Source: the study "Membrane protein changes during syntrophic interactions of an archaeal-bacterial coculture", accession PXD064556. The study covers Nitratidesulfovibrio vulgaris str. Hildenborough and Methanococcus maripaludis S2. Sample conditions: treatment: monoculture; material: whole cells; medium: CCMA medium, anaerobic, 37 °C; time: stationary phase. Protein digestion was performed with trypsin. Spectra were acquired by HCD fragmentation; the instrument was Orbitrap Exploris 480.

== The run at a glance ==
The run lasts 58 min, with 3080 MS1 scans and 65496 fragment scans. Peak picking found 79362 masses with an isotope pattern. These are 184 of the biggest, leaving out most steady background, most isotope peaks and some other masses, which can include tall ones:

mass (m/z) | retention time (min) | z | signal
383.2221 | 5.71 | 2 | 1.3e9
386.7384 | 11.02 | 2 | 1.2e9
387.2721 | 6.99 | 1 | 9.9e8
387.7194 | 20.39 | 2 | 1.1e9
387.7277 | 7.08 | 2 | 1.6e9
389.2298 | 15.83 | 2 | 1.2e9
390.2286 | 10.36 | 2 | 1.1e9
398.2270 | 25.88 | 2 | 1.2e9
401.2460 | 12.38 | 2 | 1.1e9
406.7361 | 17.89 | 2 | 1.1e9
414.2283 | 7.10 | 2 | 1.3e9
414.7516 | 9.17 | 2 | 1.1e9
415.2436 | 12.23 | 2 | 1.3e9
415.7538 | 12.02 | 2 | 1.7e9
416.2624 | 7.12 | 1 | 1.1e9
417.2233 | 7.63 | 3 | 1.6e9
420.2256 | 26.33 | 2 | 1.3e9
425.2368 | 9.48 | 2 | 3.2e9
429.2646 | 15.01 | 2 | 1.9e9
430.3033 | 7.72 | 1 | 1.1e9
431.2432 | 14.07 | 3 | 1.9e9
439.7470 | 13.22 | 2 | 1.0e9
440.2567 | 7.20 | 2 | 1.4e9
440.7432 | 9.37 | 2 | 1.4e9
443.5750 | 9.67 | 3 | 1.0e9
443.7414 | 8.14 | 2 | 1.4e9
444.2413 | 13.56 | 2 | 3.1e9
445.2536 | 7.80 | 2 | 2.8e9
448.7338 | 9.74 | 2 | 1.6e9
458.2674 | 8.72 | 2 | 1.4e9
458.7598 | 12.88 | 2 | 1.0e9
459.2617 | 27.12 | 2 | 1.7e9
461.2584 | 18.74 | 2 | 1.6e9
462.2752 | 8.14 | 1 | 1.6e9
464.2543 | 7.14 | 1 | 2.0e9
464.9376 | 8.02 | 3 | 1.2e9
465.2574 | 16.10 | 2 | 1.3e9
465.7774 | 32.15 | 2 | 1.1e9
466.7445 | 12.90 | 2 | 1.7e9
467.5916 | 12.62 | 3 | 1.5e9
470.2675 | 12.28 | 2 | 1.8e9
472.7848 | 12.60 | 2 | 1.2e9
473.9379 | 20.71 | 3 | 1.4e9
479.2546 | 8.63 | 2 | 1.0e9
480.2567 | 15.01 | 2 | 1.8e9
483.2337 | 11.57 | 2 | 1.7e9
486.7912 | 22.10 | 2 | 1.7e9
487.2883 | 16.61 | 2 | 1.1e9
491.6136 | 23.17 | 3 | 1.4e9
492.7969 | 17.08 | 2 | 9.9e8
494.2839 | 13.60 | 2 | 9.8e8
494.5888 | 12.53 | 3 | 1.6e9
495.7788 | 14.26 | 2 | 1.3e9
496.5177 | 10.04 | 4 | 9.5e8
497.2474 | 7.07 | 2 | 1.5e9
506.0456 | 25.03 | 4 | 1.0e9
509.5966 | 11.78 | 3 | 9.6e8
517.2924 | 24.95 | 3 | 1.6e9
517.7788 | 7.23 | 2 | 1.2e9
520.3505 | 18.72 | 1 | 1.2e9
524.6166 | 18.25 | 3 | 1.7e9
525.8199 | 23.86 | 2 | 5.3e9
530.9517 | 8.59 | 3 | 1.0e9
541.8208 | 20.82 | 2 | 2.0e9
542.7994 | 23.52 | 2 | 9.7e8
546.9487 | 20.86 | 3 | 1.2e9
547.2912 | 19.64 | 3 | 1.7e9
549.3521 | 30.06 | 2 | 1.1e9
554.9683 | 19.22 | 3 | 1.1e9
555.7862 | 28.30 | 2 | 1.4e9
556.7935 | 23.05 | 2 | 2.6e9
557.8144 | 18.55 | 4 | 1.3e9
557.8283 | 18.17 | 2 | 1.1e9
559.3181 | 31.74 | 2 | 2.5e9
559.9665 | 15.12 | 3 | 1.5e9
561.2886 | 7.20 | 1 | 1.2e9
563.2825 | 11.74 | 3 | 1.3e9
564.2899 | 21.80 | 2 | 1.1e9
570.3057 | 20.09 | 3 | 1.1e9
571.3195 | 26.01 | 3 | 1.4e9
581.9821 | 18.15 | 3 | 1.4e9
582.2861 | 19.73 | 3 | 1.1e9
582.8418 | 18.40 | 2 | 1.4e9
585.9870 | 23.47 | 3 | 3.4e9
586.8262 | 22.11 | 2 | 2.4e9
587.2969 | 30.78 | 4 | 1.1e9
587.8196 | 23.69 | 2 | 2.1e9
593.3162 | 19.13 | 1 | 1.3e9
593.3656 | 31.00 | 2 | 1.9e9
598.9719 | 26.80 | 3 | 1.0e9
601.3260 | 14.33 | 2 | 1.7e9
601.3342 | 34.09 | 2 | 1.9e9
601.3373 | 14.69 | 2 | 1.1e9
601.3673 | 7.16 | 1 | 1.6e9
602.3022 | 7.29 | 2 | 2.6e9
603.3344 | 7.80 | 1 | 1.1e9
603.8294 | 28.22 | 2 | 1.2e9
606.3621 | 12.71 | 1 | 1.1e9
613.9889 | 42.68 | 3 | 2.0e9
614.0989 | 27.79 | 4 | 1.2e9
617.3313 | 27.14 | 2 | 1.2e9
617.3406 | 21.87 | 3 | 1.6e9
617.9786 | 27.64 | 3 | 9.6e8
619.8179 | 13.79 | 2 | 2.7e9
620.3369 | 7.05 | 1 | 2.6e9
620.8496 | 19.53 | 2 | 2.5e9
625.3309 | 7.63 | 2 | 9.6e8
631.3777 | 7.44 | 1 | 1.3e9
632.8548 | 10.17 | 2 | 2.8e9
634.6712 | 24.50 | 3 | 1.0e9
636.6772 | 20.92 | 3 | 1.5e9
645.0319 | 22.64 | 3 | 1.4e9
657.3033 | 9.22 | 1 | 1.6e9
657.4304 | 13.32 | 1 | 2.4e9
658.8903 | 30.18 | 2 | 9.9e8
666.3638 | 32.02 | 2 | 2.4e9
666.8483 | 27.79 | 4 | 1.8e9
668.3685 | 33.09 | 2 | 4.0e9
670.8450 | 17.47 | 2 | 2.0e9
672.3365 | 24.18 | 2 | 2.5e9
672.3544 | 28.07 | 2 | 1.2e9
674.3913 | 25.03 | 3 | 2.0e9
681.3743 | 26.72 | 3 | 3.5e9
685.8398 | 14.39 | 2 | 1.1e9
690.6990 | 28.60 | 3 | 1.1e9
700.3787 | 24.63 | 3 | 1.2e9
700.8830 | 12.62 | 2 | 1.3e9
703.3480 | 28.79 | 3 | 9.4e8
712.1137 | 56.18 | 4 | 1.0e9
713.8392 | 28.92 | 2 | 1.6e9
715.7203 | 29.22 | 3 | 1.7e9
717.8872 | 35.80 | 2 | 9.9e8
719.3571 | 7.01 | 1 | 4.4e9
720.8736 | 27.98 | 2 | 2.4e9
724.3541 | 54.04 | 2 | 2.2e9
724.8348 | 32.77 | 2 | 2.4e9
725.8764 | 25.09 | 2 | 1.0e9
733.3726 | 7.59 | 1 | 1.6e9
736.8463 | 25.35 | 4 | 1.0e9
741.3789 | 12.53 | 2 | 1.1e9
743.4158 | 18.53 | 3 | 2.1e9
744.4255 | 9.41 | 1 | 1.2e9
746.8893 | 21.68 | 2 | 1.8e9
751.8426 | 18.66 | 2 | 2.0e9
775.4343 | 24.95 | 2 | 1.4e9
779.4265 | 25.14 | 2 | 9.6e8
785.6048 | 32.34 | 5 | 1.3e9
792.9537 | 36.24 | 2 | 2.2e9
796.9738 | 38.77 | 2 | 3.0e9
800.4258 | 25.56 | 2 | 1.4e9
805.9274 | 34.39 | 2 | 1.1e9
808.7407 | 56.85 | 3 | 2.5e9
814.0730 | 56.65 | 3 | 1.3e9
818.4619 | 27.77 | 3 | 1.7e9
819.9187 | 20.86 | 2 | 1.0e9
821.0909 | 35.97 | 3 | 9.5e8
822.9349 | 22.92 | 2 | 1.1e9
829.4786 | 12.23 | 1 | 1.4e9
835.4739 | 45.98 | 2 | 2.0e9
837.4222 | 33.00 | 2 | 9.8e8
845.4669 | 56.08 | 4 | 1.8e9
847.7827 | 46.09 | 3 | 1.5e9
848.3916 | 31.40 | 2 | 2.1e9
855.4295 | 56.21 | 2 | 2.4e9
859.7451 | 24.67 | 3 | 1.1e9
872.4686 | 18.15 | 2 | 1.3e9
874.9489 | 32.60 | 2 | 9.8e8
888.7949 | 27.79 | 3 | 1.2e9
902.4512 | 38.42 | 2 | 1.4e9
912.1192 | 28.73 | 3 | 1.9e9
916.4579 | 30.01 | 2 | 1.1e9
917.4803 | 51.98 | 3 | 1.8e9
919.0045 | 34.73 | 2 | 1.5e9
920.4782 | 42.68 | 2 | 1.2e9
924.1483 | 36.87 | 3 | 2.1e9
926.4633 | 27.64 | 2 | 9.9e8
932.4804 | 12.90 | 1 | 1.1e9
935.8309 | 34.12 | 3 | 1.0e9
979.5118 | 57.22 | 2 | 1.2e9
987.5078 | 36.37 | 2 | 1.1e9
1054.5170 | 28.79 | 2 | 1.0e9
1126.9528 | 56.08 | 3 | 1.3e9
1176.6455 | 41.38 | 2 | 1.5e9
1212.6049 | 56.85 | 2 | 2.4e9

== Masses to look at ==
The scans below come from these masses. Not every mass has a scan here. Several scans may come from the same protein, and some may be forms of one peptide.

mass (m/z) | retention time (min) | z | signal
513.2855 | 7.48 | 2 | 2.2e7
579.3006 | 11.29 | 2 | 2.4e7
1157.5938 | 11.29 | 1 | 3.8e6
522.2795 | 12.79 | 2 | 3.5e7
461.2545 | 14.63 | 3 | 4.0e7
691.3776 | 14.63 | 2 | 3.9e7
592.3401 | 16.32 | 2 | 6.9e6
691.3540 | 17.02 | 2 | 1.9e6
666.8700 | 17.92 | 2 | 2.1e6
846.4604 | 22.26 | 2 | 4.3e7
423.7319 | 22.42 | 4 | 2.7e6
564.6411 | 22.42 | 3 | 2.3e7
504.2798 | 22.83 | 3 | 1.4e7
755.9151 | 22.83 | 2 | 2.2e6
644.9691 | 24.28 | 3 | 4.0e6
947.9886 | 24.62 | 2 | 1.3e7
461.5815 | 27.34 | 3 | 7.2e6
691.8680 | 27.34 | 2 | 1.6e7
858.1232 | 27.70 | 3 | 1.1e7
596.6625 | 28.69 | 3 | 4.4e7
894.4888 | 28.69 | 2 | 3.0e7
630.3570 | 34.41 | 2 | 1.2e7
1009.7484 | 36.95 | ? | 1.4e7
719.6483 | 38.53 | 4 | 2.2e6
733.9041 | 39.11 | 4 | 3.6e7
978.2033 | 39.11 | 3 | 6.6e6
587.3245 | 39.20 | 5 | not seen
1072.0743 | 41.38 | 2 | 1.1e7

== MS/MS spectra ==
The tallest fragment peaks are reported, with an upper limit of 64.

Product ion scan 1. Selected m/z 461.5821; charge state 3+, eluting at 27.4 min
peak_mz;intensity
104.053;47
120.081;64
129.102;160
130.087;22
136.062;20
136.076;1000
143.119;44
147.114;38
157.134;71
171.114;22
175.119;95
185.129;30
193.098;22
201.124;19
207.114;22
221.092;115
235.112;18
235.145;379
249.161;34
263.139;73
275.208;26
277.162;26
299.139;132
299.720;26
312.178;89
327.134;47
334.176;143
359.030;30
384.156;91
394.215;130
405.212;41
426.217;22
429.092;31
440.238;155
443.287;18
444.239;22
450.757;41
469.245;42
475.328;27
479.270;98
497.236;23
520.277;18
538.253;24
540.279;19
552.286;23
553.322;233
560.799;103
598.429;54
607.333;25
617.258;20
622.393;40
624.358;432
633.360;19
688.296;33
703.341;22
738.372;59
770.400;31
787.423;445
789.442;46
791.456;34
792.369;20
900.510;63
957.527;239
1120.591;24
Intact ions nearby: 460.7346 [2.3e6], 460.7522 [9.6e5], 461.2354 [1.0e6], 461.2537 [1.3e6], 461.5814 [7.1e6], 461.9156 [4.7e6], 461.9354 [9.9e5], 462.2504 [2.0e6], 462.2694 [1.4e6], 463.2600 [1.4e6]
Annotated peaks: 136.076 (imm(Y)) | 787.423 (y6) | 624.358 (y5) | 235.145 (a2) | 957.527 (y8) | 553.322 (y4) | 440.238 (y3) | 334.176 (internal YGL) | 299.139 (internal YY-CO) | 394.215 (y6++) | 221.092 (internal YG) | 560.799 (y9++) | 479.270 (y8++) | 175.119 (y1) | 384.156 (internal YYG) | 312.178 (y2) | 263.139 (b2) | 157.134 (internal AL-CO) | 900.510 (y7) | 327.134 (internal YY) | 143.119 (internal GL-CO) | 405.212 (internal GLYA) | 450.757 (y7++) | 770.400 (y6-NH3) | 185.129 (internal AL) | 277.162 (y4++) | 607.333 (y5-NH3) | 1120.591 (y9) | 552.286 (y9-NH3++) | 193.098 (internal YG-CO) | 171.114 (internal GL)
What it could be: {"VYYGLYALQHR": "firm"}

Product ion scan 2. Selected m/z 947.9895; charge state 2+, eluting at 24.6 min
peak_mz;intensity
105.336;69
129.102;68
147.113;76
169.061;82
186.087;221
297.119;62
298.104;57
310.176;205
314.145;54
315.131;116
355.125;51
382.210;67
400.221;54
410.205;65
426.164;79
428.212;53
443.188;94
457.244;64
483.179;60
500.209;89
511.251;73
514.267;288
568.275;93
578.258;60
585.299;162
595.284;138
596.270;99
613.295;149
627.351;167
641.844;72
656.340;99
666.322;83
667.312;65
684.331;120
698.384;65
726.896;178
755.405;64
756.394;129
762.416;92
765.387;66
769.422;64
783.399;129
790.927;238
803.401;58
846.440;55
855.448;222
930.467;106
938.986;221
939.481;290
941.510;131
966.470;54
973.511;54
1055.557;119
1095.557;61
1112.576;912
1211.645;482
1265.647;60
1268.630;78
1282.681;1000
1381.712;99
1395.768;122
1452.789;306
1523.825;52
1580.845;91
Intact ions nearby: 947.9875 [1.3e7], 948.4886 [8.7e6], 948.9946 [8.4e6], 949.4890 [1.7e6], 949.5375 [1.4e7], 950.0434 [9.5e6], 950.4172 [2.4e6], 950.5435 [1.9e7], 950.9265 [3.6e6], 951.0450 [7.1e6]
Annotated peaks: 1282.681 (y12) | 1112.576 (y10) | 1211.645 (y11) | 1452.789 (y14) | 939.481 (precursor-NH3++) | 514.267 (y4) | 790.927 (y16++) | 855.448 (y17++) | 938.986 (precursor-H2O++) | 186.087 (b2) | 310.176 (y2) | 726.896 (y14++) | 627.351 (y5) | 585.299 (a7) | 613.295 (b7) | 595.284 (b7-H2O) | 941.510 (y8) | 783.399 (b9) | 756.394 (y6) | 1395.768 (y13) | 684.331 (b8) | 1055.557 (y9) | 315.131 (b3) | 596.270 (b7-NH3) | 656.340 (a8) | 1381.712 (b15) | 443.188 (b5) | 762.416 (y15++) | 1580.845 (y16) | 500.209 (b6) | 666.322 (b8-H2O) | 169.061 (b2-NH3) | 426.164 (b5-NH3) | 1268.630 (b14) | 147.113 (y1) | 641.844 (y12++) | 129.102 (y1-H2O) | 765.387 (b9-H2O) | 698.384 (y13++) | 667.312 (b8-NH3) | 755.405 (a9) | 457.244 (y3) | 297.119 (b3-H2O) | 1095.557 (y10-NH3) | 483.179 (b6-NH3) | 1265.647 (y12-NH3) | 298.104 (b3-NH3) | 846.440 (y17-H2O++) | 1523.825 (y15) | 355.125 (b4-NH3)
What it could be: {"GQEGAGIAVGNGKEIGFYK": "firm"}

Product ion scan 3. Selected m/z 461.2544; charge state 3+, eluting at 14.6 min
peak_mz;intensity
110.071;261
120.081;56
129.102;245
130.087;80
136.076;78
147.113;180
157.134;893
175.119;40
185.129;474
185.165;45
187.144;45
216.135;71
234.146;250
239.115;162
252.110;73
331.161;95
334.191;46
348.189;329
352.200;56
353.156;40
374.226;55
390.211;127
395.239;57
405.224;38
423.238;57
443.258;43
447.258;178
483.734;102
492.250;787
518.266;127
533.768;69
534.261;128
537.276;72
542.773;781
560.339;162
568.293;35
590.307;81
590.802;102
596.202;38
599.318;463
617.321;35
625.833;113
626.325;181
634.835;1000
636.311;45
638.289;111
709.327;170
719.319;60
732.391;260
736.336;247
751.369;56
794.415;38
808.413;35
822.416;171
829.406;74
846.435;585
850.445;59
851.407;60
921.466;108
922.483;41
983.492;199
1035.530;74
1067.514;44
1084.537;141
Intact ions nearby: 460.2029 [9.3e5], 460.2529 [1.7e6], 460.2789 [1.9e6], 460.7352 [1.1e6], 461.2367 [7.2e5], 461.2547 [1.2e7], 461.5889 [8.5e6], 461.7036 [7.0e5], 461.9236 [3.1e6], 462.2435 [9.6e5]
Annotated peaks: 634.835 (y12++) | 157.134 (a2) | 492.250 (y9++) | 542.773 (y10++) | 846.435 (y8) | 185.129 (b2) | 599.318 (y11++) | 348.189 (y3) | 110.071 (imm(H)) | 732.391 (y7) | 234.146 (y2) | 129.102 (y1-H2O) | 983.492 (y9) | 626.325 (y12-NH3++) | 147.113 (y1) | 447.258 (y4) | 822.416 (b8) | 560.339 (y5) | 239.115 (internal TH) | 1084.537 (y10) | 534.261 (y10-NH3++) | 625.833 (y12-H2O++) | 590.802 (y11-NH3++) | 483.734 (y9-NH3++) | 331.161 (y3-NH3) | 590.307 (y11-H2O++) | 130.087 (y1-NH3) | 829.406 (y8-NH3) | 252.110 (internal HN) | 216.135 (y2-H2O) | 533.768 (y10-H2O++) | 423.238 (internal AITH) | 352.200 (internal ITH) | 334.191 (internal ITH-H2O) | 1067.514 (y10-NH3) | 353.156 (internal THN) | 794.415 (a8)
What it could be: {"IAITHNGDIVNSK": "firm"}

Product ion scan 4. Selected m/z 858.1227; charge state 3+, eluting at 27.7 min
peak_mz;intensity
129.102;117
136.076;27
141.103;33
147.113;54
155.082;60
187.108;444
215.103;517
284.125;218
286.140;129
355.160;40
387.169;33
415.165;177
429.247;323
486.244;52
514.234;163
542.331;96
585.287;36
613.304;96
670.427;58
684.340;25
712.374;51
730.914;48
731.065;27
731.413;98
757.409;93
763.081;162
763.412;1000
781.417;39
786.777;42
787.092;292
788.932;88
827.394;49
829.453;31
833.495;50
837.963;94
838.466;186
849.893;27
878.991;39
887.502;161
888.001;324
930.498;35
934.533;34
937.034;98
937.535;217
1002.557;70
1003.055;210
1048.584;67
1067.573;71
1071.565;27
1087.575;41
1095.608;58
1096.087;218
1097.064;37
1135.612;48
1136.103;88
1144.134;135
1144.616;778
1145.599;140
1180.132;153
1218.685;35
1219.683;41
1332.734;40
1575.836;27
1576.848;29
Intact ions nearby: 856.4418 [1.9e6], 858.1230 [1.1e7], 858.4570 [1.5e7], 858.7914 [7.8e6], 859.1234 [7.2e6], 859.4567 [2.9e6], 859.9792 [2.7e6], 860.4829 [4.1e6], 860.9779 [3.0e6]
Annotated peaks: 215.103 (b2) | 187.108 (a2) | 888.001 (y16++ 13C) | 429.247 (y4) | 284.125 (internal PGE) | 937.535 (y17++ 13C) | 838.466 (y15++ 13C) | 415.165 (internal PGEM) | 514.234 (internal PGEMV) | 763.081 (y21+++) | 887.502 (y16++) | 286.140 (b3) | 129.102 (y1-H2O) | 937.034 (y17++) | 613.304 (internal PGEMVV) | 542.331 (y5) | 837.963 (y15++) | 1002.557 (y18++) | 1048.584 (y9) | 670.427 (y6) | 147.113 (y1) | 833.495 (y7) | 730.914 (y13++) | 1219.683 (y11 13C) | 1332.734 (y12) | 355.160 (internal APGE) | 878.991 (y16-NH3++) | 1218.685 (y11) | 934.533 (y8) | 829.453 (y15-NH3++) | 1576.848 (y14 13C) | 1575.836 (y14) | 136.076 (imm(Y))
What it could be: {"DVAPGEMVVVDKNGLNTYKLPNAK": "tentative", "DVAPGEMVVVDKNGINTYKLPNAK": "tentative"}

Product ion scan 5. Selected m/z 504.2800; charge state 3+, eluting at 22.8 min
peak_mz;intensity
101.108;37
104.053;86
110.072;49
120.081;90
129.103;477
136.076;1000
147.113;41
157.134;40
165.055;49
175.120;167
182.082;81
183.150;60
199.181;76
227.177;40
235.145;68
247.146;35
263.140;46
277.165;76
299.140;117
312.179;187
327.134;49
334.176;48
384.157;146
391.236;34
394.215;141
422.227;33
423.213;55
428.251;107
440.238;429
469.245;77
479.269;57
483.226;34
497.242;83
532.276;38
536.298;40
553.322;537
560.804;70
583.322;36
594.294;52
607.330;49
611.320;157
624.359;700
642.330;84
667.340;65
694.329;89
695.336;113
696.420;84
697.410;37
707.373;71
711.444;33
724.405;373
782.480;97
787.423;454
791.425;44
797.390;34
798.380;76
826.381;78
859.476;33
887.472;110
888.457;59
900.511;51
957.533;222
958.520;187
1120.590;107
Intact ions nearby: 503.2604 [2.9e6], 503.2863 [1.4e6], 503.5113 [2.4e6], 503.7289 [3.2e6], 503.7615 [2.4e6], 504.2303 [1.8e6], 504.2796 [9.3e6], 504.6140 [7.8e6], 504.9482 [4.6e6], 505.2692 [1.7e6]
Compared with scan 1, this peptide measures about 128.09 Da heavier. Shared peaks include that scan's y5, y6, y6++, y7, y8, y8++, y9 and y9++. Moved by the same mass: scan 1's b2 to 391.236 (b3 here).
Annotated peaks: 136.076 (imm(Y)) | 624.359 (y5) | 553.322 (y4) | 787.423 (y6) | 440.238 (y3) | 724.405 (b6) | 957.533 (y8) | 312.179 (y2) | 175.120 (y1) | 611.320 (b5) | 384.157 (internal YYG) | 394.215 (y6++) | 299.140 (internal YY-CO) | 887.472 (b7) | 1120.590 (y9) | 642.330 (y10++) | 497.242 (internal YYGL) | 277.165 (y4++) | 707.373 (b6-NH3) | 560.804 (y9++) | 235.145 (internal VY-CO) | 479.269 (y8++) | 423.213 (y3-NH3) | 594.294 (b5-NH3) | 900.511 (y7) | 327.134 (internal YY) | 110.072 (imm(H)) | 607.330 (y5-NH3) | 334.176 (internal YGL) | 263.140 (internal VY) | 536.298 (b9++) | 101.108 (a1) | 583.322 (a5) | 483.226 (internal VYYG) | 391.236 (b3) | 859.476 (a7) | 422.227 (y3-H2O)
What it could be: {"KVYYGLYALQHR": "firm"}

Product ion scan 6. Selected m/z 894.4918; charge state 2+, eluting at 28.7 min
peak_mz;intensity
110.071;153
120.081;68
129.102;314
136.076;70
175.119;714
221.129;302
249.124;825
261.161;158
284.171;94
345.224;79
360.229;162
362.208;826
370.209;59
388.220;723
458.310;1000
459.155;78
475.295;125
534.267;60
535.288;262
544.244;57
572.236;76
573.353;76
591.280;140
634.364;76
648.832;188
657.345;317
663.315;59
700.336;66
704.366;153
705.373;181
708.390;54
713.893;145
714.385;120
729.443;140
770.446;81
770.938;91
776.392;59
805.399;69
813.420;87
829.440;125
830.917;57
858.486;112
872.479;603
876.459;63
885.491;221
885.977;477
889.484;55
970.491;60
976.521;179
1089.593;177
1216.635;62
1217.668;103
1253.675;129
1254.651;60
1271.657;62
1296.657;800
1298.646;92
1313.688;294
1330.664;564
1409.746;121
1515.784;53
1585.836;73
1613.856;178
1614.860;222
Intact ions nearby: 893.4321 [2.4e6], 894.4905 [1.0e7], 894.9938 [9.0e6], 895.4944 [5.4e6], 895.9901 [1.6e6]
Annotated peaks: 458.310 (y4) | 362.208 (b3) | 249.124 (b2) | 1296.657 (y11-NH3) | 175.119 (y1) | 1330.664 (b11) | 885.977 (precursor-NH3++) | 657.345 (y11++) | 221.129 (a2) | 1313.688 (y11) | 1614.860 (b14 13C) | 885.491 (precursor-H2O++) | 648.832 (y11-NH3++) | 705.373 (y12-NH3++) | 1613.856 (b14) | 261.161 (internal FI) | 713.893 (y12++) | 729.443 (y6) | 475.295 (b4) | 1409.746 (y12-NH3) | 858.486 (y7) | 345.224 (y3) | 120.081 (imm(F)) | 1216.635 (y10) | 970.491 (y8-NH3)
What it could be: {"TFILPTQEERDLAVR": "firm"}

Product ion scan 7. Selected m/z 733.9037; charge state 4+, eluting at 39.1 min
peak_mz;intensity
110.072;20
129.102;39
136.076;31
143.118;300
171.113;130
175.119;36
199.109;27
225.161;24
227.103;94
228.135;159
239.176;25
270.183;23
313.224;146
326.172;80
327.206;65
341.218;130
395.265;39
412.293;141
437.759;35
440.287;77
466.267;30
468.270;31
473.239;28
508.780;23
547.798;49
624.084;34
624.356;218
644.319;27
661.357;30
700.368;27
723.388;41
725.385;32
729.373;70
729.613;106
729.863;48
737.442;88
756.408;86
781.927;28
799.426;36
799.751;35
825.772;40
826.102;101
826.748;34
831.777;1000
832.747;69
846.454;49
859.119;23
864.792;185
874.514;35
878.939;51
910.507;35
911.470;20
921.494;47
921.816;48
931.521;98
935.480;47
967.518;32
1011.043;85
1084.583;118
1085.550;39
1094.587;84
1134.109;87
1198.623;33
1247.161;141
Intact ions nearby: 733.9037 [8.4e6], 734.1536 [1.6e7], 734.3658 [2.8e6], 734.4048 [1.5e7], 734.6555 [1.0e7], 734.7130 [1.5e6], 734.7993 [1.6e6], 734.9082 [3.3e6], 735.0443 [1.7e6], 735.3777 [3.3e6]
Annotated peaks: 831.777 (y22+++) | 143.118 (a2) | 624.356 (y6) | 864.792 (y23+++) | 228.135 (b3) | 313.224 (a4) | 412.293 (a5) | 1247.161 (y22++) | 171.113 (b2) | 341.218 (b4) | 1084.583 (y19++) | 931.521 (y9) | 227.103 (internal PE) | 737.442 (y7) | 1134.109 (y20++) | 756.408 (y20+++) | 1011.043 (y18++) | 1094.587 (y10) | 326.172 (internal VPE) | 440.287 (b5) | 327.206 (internal IGVG) | 846.454 (y15++) | 547.798 (y10++) | 921.494 (y25+++) | 723.388 (y19+++) | 799.426 (y21+++) | 175.119 (y1) | 910.507 (y16++) | 437.759 (y8++) | 874.514 (y8) | 1198.623 (y21++) | 725.385 (y13++) | 967.518 (y17++) | 136.076 (imm(Y)) | 468.270 (y4) | 466.267 (y9++) | 661.357 (y12++) | 473.239 (internal PEVF) | 781.927 (y14++) | 199.109 (internal PE-CO) | 270.183 (internal GLV) | 110.072 (imm(H))
What it could be: {"GLGLVPEVFSNKELQNLYGHIGVGHVR": "firm"}

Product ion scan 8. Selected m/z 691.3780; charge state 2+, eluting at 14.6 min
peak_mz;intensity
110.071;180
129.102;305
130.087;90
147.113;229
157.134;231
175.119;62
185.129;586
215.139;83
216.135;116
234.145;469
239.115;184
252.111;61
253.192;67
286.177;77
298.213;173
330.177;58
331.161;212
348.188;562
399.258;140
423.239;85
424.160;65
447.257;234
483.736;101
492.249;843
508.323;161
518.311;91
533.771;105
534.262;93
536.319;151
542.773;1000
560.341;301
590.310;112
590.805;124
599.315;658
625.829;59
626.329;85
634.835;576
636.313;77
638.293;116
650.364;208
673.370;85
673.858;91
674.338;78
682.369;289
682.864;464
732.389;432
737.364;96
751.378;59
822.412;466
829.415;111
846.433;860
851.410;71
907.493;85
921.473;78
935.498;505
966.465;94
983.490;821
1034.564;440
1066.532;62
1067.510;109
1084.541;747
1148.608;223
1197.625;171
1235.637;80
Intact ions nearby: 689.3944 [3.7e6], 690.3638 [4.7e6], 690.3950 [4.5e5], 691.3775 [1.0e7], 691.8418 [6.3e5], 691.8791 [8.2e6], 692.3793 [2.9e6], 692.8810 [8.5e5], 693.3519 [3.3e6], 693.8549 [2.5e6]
Same neutral mass as scan 3, at another charge and at about the same time. Shared peaks include that scan's y7, y8, y9, y9++, y10, y10++, y11++ and y12++.
Annotated peaks: 542.773 (y10++) | 846.433 (y8) | 492.249 (y9++) | 983.490 (y9) | 1084.541 (y10) | 599.315 (y11++) | 185.129 (b2) | 634.835 (y12++) | 348.188 (y3) | 935.498 (b9) | 234.145 (y2) | 822.412 (b8) | 682.864 (precursor-NH3++) | 1034.564 (b10) | 732.389 (y7) | 129.102 (y1-H2O) | 560.341 (y5) | 682.369 (precursor-H2O++) | 447.257 (y4) | 157.134 (a2) | 147.113 (y1) | 1148.608 (b11) | 331.161 (y3-NH3) | 650.364 (b6) | 239.115 (internal TH) | 110.071 (imm(H)) | 298.213 (b3) | 1197.625 (y11) | 508.323 (a5) | 536.319 (b5) | 399.258 (b4) | 590.805 (y11-NH3++) | 216.135 (y2-H2O) | 590.310 (y11-H2O++) | 1067.510 (y10-NH3) | 533.771 (y10-H2O++) | 483.736 (y9-NH3++) | 966.465 (y9-NH3) | 534.262 (y10-NH3++) | 518.311 (b5-H2O) | 130.087 (y1-NH3) | 626.329 (y12-H2O++ 13C) | 215.139 (internal IT) | 1235.637 (b12) | 286.177 (internal AIT) | 424.160 (internal HNGD) | 1066.532 (y10-H2O) | 252.111 (internal HN) | 625.829 (y12-H2O++) | 330.177 (y3-H2O)
What it could be: {"IAITHNGDIVNSK": "firm"}

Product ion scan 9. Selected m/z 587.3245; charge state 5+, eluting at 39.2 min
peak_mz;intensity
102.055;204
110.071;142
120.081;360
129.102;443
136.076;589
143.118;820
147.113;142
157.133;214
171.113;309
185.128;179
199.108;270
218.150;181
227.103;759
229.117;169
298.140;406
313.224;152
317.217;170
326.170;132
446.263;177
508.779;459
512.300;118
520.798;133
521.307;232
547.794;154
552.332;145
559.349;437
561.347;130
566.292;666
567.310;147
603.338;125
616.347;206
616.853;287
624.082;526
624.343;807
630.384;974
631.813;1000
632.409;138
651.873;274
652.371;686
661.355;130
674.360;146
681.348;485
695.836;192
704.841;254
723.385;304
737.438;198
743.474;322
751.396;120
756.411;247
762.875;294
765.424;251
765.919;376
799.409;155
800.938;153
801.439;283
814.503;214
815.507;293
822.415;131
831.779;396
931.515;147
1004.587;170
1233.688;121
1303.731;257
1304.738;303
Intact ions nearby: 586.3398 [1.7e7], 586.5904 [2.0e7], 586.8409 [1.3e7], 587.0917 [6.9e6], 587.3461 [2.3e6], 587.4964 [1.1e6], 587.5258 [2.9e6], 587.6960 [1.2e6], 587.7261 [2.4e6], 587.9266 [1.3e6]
The same neutral mass as scan 7, in a different charge state and at about the same time. The peaks in common include that scan's y7, y9, y10++, y12++, y19+++, y20+++, y21+++ and y22+++.
Annotated peaks: 143.118 (a2) | 136.076 (imm(Y)) | 831.779 (y22+++) | 120.081 (imm(F)) | 171.113 (b2) | 723.385 (y19+++) | 756.411 (y20+++) | 102.055 (imm(E)) | 737.438 (y7) | 799.409 (y21+++) | 547.794 (y10++) | 931.515 (y9) | 674.360 (y18+++) | 110.071 (imm(H)) | 326.170 (internal VPE) | 661.355 (y12++)
What it could be: {"GLGLVPEVFSNKELQNLYGHIGVGHVR": "good"}
Likely also present: YKLKIEEVVEAPEAIALEVAK/4 at m/z 586.34, with 147.113 (y1) | 218.150 (y2) | 317.217 (y3) | 446.263 (y4) | 630.384 (y6) | 814.503 (y8)

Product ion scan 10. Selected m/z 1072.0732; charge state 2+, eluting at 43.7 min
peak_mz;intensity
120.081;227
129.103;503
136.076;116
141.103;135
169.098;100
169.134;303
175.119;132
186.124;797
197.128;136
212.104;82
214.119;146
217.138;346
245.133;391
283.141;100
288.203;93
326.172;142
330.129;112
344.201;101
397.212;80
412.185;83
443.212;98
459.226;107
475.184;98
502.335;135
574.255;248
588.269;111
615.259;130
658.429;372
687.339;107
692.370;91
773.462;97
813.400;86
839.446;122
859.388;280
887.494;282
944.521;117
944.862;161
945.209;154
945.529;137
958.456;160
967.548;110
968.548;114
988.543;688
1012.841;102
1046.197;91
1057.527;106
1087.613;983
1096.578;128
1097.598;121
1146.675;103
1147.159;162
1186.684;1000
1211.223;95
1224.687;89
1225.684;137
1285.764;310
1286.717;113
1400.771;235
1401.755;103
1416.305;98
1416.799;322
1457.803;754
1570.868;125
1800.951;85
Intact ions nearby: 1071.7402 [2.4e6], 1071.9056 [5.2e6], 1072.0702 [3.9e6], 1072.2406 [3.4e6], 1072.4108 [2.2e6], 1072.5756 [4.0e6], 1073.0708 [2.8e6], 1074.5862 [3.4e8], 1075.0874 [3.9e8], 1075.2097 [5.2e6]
Annotated peaks: none made
What it could be: unidentified
Several fragments fit a peptide of similar m/z: MLVDDLGDVVVTNDGVTILR/2 at m/z 1072.57, with 175.119 (y1) | 245.133 (b2) | 288.203 (y2) | 344.201 (b3) | 459.226 (b4) | 502.335 (y4) | 574.255 (b5) | 658.429 (y6) | 687.339 (b6) | 859.388 (b8) | 887.494 (y8) | 958.456 (b9) | 988.543 (y9) | 1057.527 (b10) | 1087.613 (y10) | 1186.684 (y11) | 1400.771 (y13) | 1457.803 (y14)

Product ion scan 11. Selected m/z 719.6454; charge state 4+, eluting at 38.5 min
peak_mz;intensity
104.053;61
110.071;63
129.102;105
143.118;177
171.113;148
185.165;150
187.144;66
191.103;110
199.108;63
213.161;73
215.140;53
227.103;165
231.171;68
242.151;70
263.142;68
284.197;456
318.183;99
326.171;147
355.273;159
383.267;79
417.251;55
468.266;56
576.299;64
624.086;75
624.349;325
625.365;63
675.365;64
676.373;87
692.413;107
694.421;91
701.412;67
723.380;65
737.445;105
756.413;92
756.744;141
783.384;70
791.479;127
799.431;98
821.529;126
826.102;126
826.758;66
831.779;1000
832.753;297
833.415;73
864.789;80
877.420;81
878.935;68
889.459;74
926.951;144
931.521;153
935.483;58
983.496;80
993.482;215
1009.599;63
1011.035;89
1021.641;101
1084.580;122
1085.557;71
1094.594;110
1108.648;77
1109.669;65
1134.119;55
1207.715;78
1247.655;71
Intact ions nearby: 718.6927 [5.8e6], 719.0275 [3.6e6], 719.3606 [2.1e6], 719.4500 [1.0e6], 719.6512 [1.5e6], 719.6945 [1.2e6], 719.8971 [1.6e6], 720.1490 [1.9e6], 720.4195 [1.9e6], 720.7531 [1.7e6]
Relative to scan 7, this peptide measures about 57.03 Da lighter. Recurring here: that scan's y18++, y19++, y19+++, y20++, y20+++, y21+++, y22+++ and y23+++.
Annotated peaks: 831.779 (y22+++) | 284.197 (b3) | 624.349 (y6) | 143.118 (a2) | 227.103 (internal PE) | 355.273 (a4) | 931.521 (y9) | 185.165 (internal LV-CO) | 171.113 (b2) | 326.171 (internal VPE) | 756.744 (y20+++ 13C) | 1084.580 (y19++) | 1094.594 (y10) | 737.445 (y7) | 799.431 (y21+++) | 756.413 (y20+++) | 1011.035 (y18++) | 864.789 (y23+++) | 383.267 (b4) | 213.161 (internal LV) | 242.151 (internal LQ) | 723.380 (y19+++) | 110.071 (imm(H)) | 199.108 (internal PE-CO) | 468.266 (y4) | 1134.119 (y20++)
What it could be: {"LGLVPEVFSNKELQNLYGHIGVGHVR": "good"}

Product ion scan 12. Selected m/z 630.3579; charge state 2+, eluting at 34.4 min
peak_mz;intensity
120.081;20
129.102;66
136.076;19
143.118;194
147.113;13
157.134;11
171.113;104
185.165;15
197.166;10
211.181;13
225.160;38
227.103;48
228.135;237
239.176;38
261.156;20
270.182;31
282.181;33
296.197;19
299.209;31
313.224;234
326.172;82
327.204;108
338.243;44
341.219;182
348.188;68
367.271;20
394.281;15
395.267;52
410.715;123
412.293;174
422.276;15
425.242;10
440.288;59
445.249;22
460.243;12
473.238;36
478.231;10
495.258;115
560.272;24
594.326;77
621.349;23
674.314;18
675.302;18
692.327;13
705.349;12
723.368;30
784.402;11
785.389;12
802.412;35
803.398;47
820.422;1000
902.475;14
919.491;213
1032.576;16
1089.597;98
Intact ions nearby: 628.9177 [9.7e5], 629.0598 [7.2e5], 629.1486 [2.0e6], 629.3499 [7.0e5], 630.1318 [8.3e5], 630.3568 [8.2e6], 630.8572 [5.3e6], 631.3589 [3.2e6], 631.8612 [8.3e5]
Against scan 7, this peptide measures about 1672.88 Da lighter. Recurring here: that scan's b2, b3, b4 and b5. Moved by the same mass, divided by the ion's charge: that scan's y22++ to 410.715 (y7++ here).
Annotated peaks: 820.422 (y7) | 228.135 (b3) | 313.224 (a4) | 919.491 (y8) | 143.118 (a2) | 341.219 (b4) | 412.293 (a5) | 410.715 (y7++) | 495.258 (y4) | 171.113 (b2) | 1089.597 (y10) | 326.172 (internal VPE) | 594.326 (y5) | 348.188 (y3) | 129.102 (y1-H2O) | 440.288 (b5) | 227.103 (internal PE) | 803.398 (y7-NH3) | 473.238 (internal PEVF) | 802.412 (y7-H2O) | 270.182 (internal GLV) | 723.368 (y6) | 560.272 (internal PEVFS) | 621.349 (precursor-H2O++) | 120.081 (imm(F)) | 261.156 (y2) | 674.314 (internal PEVFSN) | 1032.576 (y9) | 422.276 (b5-H2O) | 147.113 (y1) | 478.231 (y4-NH3) | 425.242 (internal VPEV)
What it could be: {"GLGLVPEVFSNK": "firm"}

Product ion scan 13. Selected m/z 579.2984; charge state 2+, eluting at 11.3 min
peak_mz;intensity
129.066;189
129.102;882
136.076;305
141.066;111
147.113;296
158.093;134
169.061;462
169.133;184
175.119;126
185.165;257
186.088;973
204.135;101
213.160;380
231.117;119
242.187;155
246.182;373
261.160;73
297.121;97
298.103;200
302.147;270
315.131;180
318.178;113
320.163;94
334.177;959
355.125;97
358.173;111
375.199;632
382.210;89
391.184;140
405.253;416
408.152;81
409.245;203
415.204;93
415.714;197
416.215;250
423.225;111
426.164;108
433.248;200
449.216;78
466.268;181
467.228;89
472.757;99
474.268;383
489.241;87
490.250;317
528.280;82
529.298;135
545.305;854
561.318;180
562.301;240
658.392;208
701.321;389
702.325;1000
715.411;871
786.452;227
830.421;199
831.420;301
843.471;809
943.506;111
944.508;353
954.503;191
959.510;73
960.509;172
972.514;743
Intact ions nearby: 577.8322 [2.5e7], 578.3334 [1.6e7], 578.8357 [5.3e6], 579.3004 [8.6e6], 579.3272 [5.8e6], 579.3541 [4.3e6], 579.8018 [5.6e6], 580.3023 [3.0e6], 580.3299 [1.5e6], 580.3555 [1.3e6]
Compared with scan 2, the neutral mass is about 737.38 Da lighter. Shared peaks include scan 2's b2, b3 and y1. Moved by the same mass: that scan's y8 to 204.135 (y2 here), y9 to 318.178 (y3 here), y10 to 375.199 (y4 here), y11 to 474.268 (y5 here), y12 to 545.305 (y6 here).
Annotated peaks: 186.088 (b2) | 129.102 (y1-H2O) | 715.411 (y8) | 545.305 (y6) | 843.471 (y10) | 972.514 (y11) | 375.199 (y4) | 169.061 (b2-NH3) | 474.268 (y5) | 147.113 (y1) | 786.452 (y9) | 658.392 (y7) | 298.103 (b3-NH3) | 954.503 (y11-H2O) | 129.066 (internal GA) | 315.131 (b3) | 158.093 (a2) | 318.178 (y3) | 358.173 (y4-NH3) | 426.164 (b5-NH3) | 204.135 (y2) | 355.125 (b4-NH3) | 297.121 (b3-H2O) | 528.280 (y6-NH3)
What it could be: {"GQEGAGIAVGNGK": "firm"}

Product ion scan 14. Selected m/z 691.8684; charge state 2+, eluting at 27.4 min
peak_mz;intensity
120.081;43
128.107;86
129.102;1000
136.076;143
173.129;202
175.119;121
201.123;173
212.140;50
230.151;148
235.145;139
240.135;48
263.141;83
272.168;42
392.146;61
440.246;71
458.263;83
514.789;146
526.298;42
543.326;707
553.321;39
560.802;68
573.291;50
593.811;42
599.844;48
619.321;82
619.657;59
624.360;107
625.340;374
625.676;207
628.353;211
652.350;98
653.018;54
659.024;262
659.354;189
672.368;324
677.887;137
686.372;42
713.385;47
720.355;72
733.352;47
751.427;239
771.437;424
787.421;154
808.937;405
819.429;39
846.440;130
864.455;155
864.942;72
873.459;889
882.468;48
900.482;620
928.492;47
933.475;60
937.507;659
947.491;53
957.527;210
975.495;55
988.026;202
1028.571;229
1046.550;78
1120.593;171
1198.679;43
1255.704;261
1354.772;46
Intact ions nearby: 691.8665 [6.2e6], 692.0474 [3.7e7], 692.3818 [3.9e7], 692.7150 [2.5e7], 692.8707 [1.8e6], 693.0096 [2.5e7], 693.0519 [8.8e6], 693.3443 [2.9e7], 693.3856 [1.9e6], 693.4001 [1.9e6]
Same neutral mass as scan 1, at another charge and at about the same time. Recurring here: scan 1's b2, y1, y4, y5, y6, y8, y9 and y9++.
Annotated peaks: 957.527 (y8) | 1120.593 (y9) | 787.421 (y6) | 136.076 (imm(Y)) | 235.145 (a2) | 175.119 (y1) | 624.360 (y5) | 263.141 (b2) | 560.802 (y9++) | 553.321 (y4)
What it could be: {"VYYGLYALQHR": "good"}
Likely also present: VTKEDFVGGLKEVEPSALR/3 at m/z 692.05, with 201.123 (b2) | 458.263 (b4) | 543.326 (y5) | 573.291 (b5) | 672.368 (y6) | 720.355 (b6) | 771.437 (y7) | 819.429 (b7) | 900.482 (y8) | 933.475 (b9) | 1028.571 (y9) | 1046.550 (b10) | 1198.679 (y11) | 1255.704 (y12) | 1354.772 (y13)

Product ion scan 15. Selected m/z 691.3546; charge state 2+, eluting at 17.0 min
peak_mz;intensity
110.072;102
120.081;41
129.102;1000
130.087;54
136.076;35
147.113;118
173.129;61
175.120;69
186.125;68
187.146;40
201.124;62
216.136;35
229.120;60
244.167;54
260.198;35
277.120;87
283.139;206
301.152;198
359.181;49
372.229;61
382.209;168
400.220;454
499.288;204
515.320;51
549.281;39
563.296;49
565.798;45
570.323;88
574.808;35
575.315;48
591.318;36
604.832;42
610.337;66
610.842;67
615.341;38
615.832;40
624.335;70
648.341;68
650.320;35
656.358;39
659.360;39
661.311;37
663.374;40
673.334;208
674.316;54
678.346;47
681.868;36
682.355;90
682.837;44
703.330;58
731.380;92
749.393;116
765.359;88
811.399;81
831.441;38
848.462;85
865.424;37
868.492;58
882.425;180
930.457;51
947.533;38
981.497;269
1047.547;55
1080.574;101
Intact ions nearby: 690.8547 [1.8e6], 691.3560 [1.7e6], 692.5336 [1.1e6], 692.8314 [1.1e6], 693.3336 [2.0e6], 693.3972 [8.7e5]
Annotated peaks: none made
What it could be: none found

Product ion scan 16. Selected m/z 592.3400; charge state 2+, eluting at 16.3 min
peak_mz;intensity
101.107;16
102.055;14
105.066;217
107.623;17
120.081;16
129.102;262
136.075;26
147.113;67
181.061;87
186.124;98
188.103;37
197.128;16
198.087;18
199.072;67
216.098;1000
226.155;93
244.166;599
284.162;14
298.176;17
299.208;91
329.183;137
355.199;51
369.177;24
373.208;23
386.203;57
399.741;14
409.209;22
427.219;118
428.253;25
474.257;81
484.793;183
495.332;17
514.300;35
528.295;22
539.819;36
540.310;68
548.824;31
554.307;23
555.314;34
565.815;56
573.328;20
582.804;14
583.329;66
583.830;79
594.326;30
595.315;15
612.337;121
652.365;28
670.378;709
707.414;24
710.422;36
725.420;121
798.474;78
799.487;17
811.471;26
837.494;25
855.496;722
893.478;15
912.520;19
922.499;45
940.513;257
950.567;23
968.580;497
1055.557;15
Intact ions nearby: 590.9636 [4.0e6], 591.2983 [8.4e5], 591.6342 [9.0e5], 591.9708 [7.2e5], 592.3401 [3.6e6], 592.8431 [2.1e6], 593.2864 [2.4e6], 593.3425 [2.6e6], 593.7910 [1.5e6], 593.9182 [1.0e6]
Annotated peaks: 216.098 (b2) | 855.496 (y7) | 968.580 (y8) | 484.793 (y8++) | 329.183 (b3) | 583.830 (precursor-NH3++) | 540.310 (y9-NH3++) | 199.072 (b2-NH3) | 583.329 (precursor-H2O++) | 386.203 (y3-NH3) | 188.103 (a2) | 539.819 (y9-H2O++) | 548.824 (y9++) | 428.253 (y7++) | 950.567 (y8-H2O) | 198.087 (b2-H2O) | 102.055 (imm(E))
What it could be: {"SQIELIPDLR": "tentative", "QSIELIPDLR": "speculative"}

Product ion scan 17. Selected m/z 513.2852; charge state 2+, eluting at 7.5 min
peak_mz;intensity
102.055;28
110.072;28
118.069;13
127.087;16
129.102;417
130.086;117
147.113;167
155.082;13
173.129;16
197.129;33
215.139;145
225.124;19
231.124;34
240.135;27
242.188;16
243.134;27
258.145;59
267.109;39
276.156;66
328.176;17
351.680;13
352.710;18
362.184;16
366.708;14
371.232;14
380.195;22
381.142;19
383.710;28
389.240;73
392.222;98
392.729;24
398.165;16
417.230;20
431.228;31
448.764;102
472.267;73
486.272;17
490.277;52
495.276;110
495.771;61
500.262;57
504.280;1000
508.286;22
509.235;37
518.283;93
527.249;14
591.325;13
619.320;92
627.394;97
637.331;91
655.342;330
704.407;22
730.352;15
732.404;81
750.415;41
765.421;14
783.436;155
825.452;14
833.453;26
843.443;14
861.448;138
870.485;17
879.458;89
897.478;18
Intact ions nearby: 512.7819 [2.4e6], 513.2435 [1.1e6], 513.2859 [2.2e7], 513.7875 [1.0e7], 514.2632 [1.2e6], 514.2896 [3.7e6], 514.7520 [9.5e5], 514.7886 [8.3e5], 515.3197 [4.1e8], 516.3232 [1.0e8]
Annotated peaks: 504.280 (precursor-H2O++) | 129.102 (y1-H2O) | 655.342 (y5) | 147.113 (y1) | 783.436 (y6) | 215.139 (a2) | 861.448 (b7-H2O) | 130.086 (y1-NH3) | 448.764 (y7++) | 392.222 (y6++) | 518.283 (y4) | 619.320 (b5-H2O) | 637.331 (b5) | 879.458 (b7) | 732.404 (b6-H2O) | 389.240 (y3) | 276.156 (y2) | 258.145 (y2-H2O) | 490.277 (b4-H2O) | 750.415 (b6) | 267.109 (internal HE) | 509.235 (internal HELE) | 431.228 (b7-H2O++) | 383.710 (y6-NH3++) | 102.055 (a1) | 110.072 (imm(H)) | 243.134 (b2) | 508.286 (b4) | 380.195 (internal HEL) | 225.124 (b2-H2O) | 328.176 (y5++) | 242.188 (internal LK) | 362.184 (internal HEL-H2O) | 371.232 (b3) | 765.421 (y6-H2O) | 366.708 (b6-H2O++)
What it could be: {"ELKHELEK": "tentative", "EIKHELEK": "tentative"}

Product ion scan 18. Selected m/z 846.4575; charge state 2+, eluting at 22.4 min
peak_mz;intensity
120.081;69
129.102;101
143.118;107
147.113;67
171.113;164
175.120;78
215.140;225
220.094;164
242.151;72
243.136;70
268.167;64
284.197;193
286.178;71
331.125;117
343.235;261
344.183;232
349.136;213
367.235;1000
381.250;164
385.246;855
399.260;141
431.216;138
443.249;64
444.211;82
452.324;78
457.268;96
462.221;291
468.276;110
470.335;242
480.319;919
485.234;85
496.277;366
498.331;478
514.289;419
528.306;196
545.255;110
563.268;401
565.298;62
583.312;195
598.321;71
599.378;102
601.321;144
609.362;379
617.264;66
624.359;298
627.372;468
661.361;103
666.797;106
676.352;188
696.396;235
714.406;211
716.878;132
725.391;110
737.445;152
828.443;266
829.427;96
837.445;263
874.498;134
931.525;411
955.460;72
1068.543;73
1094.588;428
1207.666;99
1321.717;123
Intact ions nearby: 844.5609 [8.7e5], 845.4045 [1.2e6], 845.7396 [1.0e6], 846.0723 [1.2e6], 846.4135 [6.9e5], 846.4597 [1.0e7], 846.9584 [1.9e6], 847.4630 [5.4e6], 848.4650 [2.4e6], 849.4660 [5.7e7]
Compared with scan 11, the neutral mass is about 1183.65 Da lighter. The peaks in common include that scan's y4, y6, y7, y9 and y10.
Annotated peaks: 1094.588 (y10) | 931.525 (y9) | 624.359 (y6) | 837.445 (precursor-H2O++) | 215.140 (a2) | 737.445 (y7) | 874.498 (y8) | 716.878 (y13-NH3++) | 1321.717 (y12) | 468.276 (y4) | 725.391 (y13++) | 661.361 (y12++) | 1207.666 (y11) | 485.234 (b4) | 175.120 (y1) | 1068.543 (b9) | 955.460 (b8) | 598.321 (b5) | 243.136 (b2)
What it could be: {"ELQNLYGHIGVGHVR": "firm"}

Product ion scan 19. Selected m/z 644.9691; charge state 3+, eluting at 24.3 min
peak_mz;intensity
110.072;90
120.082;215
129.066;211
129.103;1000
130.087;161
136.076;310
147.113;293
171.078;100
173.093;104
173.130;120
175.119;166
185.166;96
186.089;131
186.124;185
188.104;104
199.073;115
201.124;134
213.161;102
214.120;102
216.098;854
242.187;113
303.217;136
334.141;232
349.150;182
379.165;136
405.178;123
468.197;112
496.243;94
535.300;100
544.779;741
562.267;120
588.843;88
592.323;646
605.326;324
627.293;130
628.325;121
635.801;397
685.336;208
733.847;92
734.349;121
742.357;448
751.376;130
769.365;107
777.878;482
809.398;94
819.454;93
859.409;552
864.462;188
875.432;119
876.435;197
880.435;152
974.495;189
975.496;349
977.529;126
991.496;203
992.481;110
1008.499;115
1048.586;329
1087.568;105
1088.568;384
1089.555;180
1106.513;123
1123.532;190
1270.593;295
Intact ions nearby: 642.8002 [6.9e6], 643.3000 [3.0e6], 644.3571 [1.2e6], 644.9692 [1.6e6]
Annotated peaks: none made
What it could be: no peptide assigned

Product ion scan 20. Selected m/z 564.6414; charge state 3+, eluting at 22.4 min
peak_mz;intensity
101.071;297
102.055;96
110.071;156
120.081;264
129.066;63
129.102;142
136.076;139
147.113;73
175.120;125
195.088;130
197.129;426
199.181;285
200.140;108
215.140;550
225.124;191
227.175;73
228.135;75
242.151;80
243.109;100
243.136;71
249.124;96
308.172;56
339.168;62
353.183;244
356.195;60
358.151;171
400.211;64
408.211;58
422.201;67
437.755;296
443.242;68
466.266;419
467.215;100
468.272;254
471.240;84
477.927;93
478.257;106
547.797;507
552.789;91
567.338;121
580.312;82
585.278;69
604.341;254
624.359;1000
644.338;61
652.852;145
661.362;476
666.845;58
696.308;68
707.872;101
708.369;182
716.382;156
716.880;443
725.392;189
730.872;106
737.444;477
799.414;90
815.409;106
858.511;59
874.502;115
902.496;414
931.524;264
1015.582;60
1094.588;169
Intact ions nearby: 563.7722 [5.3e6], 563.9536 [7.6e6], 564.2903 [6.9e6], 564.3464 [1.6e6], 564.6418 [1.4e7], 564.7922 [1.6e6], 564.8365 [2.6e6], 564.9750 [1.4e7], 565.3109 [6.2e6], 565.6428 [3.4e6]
Same neutral mass as scan 18, at another charge and at about the same time. The peaks in common include that scan's y4, y6, y7, y8, y9, y10, y12++ and y13++.
Annotated peaks: 624.359 (y6) | 215.140 (a2) | 547.797 (y10++) | 737.444 (y7) | 661.362 (y12++) | 716.880 (y13-NH3++) | 466.266 (y9++) | 101.071 (imm(Q)) | 437.755 (y8++) | 931.524 (y9) | 468.272 (y4) | 604.341 (y11++) | 353.183 (b3-H2O) | 225.124 (b2-H2O) | 725.392 (y13++) | 358.151 (internal YGH) | 1094.588 (y10) | 110.071 (imm(H)) | 652.852 (y12-NH3++) | 136.076 (imm(Y)) | 195.088 (internal GH) | 175.120 (y1) | 567.338 (y5) | 874.502 (y8) | 200.140 (internal NL-CO) | 243.109 (internal QN) | 102.055 (a1) | 471.240 (internal LYGH) | 580.312 (b5-H2O) | 242.151 (internal LQ) | 228.135 (internal NL) | 243.136 (b2) | 356.195 (internal LQN) | 308.172 (internal GHI)
What it could be: {"ELQNLYGHIGVGHVR": "firm"}

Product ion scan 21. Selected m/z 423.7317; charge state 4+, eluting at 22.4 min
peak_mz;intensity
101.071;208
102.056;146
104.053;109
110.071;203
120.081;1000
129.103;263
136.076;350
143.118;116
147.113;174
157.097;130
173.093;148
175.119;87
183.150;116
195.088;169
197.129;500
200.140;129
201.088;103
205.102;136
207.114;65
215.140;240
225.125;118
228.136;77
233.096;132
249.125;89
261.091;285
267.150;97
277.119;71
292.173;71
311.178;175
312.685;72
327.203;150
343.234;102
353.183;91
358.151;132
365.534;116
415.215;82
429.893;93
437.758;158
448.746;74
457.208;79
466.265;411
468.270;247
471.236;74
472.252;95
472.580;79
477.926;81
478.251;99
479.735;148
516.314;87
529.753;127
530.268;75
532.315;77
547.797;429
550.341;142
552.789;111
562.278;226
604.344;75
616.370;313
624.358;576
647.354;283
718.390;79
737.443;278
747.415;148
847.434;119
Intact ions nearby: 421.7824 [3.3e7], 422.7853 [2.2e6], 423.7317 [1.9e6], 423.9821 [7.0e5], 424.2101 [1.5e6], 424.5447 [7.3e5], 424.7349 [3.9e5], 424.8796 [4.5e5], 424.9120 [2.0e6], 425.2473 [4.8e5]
The same neutral mass as scan 18, in a different charge state and at about the same time. Recurring here: that scan's y1, y4, y6 and y7.
Annotated peaks: 624.358 (y6) | 547.797 (y10++) | 466.265 (y9++) | 136.076 (imm(Y)) | 737.443 (y7) | 468.270 (y4) | 215.140 (a2) | 101.071 (imm(Q)) | 110.071 (imm(H)) | 311.178 (y9+++) | 437.758 (y8++) | 327.203 (internal IGVG) | 102.056 (a1) | 358.151 (internal YGH) | 225.125 (b2-H2O) | 365.534 (y10+++) | 353.183 (b3-H2O) | 175.119 (y1) | 604.344 (y11++) | 471.236 (internal LYGH) | 312.685 (y6++) | 292.173 (y8+++)
What it could be: {"ELQNLYGHIGVGHVR": "firm"}

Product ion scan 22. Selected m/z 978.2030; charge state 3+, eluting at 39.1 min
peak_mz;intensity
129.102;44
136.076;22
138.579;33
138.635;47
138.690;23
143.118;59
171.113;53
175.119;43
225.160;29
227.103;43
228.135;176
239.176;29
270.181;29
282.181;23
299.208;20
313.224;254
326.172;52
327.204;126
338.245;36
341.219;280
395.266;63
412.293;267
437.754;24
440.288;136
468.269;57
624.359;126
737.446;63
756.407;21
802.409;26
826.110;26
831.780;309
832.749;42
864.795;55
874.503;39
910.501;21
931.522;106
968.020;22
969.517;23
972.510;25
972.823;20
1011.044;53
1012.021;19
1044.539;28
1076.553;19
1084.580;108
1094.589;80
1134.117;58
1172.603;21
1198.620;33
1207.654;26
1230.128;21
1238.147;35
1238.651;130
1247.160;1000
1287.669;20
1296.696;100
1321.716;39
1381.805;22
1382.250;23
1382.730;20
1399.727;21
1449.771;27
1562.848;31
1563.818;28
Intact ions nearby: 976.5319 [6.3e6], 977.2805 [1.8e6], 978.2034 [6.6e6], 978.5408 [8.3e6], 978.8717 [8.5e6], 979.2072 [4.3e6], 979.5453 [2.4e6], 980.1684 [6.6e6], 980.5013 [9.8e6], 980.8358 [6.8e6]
Same neutral mass as scan 9, at another charge and at about the same time. The peaks in common include that scan's b2, y7 and y9.
Annotated peaks: 1247.160 (y22++) | 341.219 (b4) | 412.293 (a5) | 313.224 (a4) | 228.135 (b3) | 440.288 (b5) | 1238.651 (y22-NH3++) | 624.359 (y6) | 327.204 (internal IGVG) | 1084.580 (y19++) | 931.522 (y9) | 1296.696 (y23++) | 1094.589 (y10) | 737.446 (y7) | 143.118 (a2) | 1134.117 (y20++) | 468.269 (y4) | 171.113 (b2) | 1011.044 (y18++) | 326.172 (internal VPE) | 227.103 (internal PE) | 175.119 (y1) | 1321.716 (y12) | 874.503 (y8) | 1238.147 (y22-H2O++) | 1198.620 (y21++) | 1562.848 (y14) | 270.181 (internal GLV) | 1449.771 (y13) | 437.754 (y8++) | 136.076 (imm(Y)) | 910.501 (y16++)
What it could be: {"GLGLVPEVFSNKELQNLYGHIGVGHVR": "firm"}

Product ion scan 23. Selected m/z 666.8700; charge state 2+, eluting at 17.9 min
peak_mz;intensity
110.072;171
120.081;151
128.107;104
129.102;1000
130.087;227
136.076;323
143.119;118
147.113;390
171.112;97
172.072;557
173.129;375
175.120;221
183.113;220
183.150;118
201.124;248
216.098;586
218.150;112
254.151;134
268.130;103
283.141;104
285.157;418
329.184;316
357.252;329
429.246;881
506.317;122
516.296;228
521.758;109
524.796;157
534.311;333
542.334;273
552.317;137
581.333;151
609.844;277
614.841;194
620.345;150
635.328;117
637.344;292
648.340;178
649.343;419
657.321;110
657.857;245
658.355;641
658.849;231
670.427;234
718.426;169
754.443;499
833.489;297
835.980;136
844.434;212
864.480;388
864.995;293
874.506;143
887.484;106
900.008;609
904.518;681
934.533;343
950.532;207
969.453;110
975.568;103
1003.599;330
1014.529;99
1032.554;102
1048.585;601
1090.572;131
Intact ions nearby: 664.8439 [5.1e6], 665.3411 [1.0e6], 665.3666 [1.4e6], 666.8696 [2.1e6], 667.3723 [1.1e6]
Annotated peaks: 129.102 (y1-H2O) | 429.246 (y4) | 658.355 (precursor-NH3++) | 1048.585 (y9) | 172.072 (b2) | 285.157 (b3) | 147.113 (y1) | 934.533 (y8) | 136.076 (imm(Y)) | 329.184 (internal LNT) | 833.489 (y7) | 609.844 (y11++) | 542.334 (y5) | 201.124 (y2-NH3) | 657.857 (precursor-H2O++) | 670.427 (y6) | 130.087 (y1-NH3) | 524.796 (y9++) | 581.333 (y10++) | 218.150 (y2) | 283.141 (internal PNA) | 268.130 (b3-NH3)
What it could be: {"NGLNTYKLPNAK": "tentative", "NGINTYKLPNAK": "tentative"}

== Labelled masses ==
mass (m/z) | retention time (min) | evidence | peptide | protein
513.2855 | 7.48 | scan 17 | ELKHELEK (I or L uncertain) | purF
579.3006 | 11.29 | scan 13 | GQEGAGIAVGNGK | purF
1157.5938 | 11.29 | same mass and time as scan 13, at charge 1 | GQEGAGIAVGNGK | purF
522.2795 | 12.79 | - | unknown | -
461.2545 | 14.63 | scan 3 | IAITHNGDIVNSK | purF
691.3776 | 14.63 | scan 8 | IAITHNGDIVNSK | purF
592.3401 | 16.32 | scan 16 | SQIELIPDLR (only a guess) | -
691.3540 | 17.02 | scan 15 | unknown | -
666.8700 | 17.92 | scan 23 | NGLNTYKLPNAK (I or L uncertain) | purF
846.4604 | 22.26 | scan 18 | ELQNLYGHIGVGHVR | purF
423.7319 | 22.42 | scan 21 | ELQNLYGHIGVGHVR | purF
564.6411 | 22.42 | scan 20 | ELQNLYGHIGVGHVR | purF
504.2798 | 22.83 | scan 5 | KVYYGLYALQHR | purF
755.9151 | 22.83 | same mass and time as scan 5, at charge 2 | KVYYGLYALQHR | purF
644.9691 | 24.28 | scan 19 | unknown | -
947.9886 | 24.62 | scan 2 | GQEGAGIAVGNGKEIGFYK | purF
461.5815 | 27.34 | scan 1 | VYYGLYALQHR | purF
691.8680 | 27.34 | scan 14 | VYYGLYALQHR | purF
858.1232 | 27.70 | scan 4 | DVAPGEMVVVDKNGLNTYKLPNAK (I or L uncertain) | purF
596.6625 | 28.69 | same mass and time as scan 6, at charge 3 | TFILPTQEERDLAVR | purF
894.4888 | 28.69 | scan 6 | TFILPTQEERDLAVR | purF
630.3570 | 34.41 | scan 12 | GLGLVPEVFSNK | purF
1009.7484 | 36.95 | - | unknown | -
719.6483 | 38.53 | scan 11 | LGLVPEVFSNKELQNLYGHIGVGHVR | purF
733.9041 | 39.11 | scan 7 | GLGLVPEVFSNKELQNLYGHIGVGHVR | purF
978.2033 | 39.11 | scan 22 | GLGLVPEVFSNKELQNLYGHIGVGHVR | purF
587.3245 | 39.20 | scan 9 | GLGLVPEVFSNKELQNLYGHIGVGHVR | purF
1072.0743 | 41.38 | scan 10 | unknown | -

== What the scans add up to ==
- Scans 1, 2, 3, 4, 5, 6, 7, 8, 9, 11, 12, 13, 14, 17, 18, 20, 21, 22 and 23: 13 peptides of Amidophosphoribosyltransferase (purF, Q6LY47). These scans cover residues 18-75, 99-119, 212-235 and 317-331 of its 459 residues.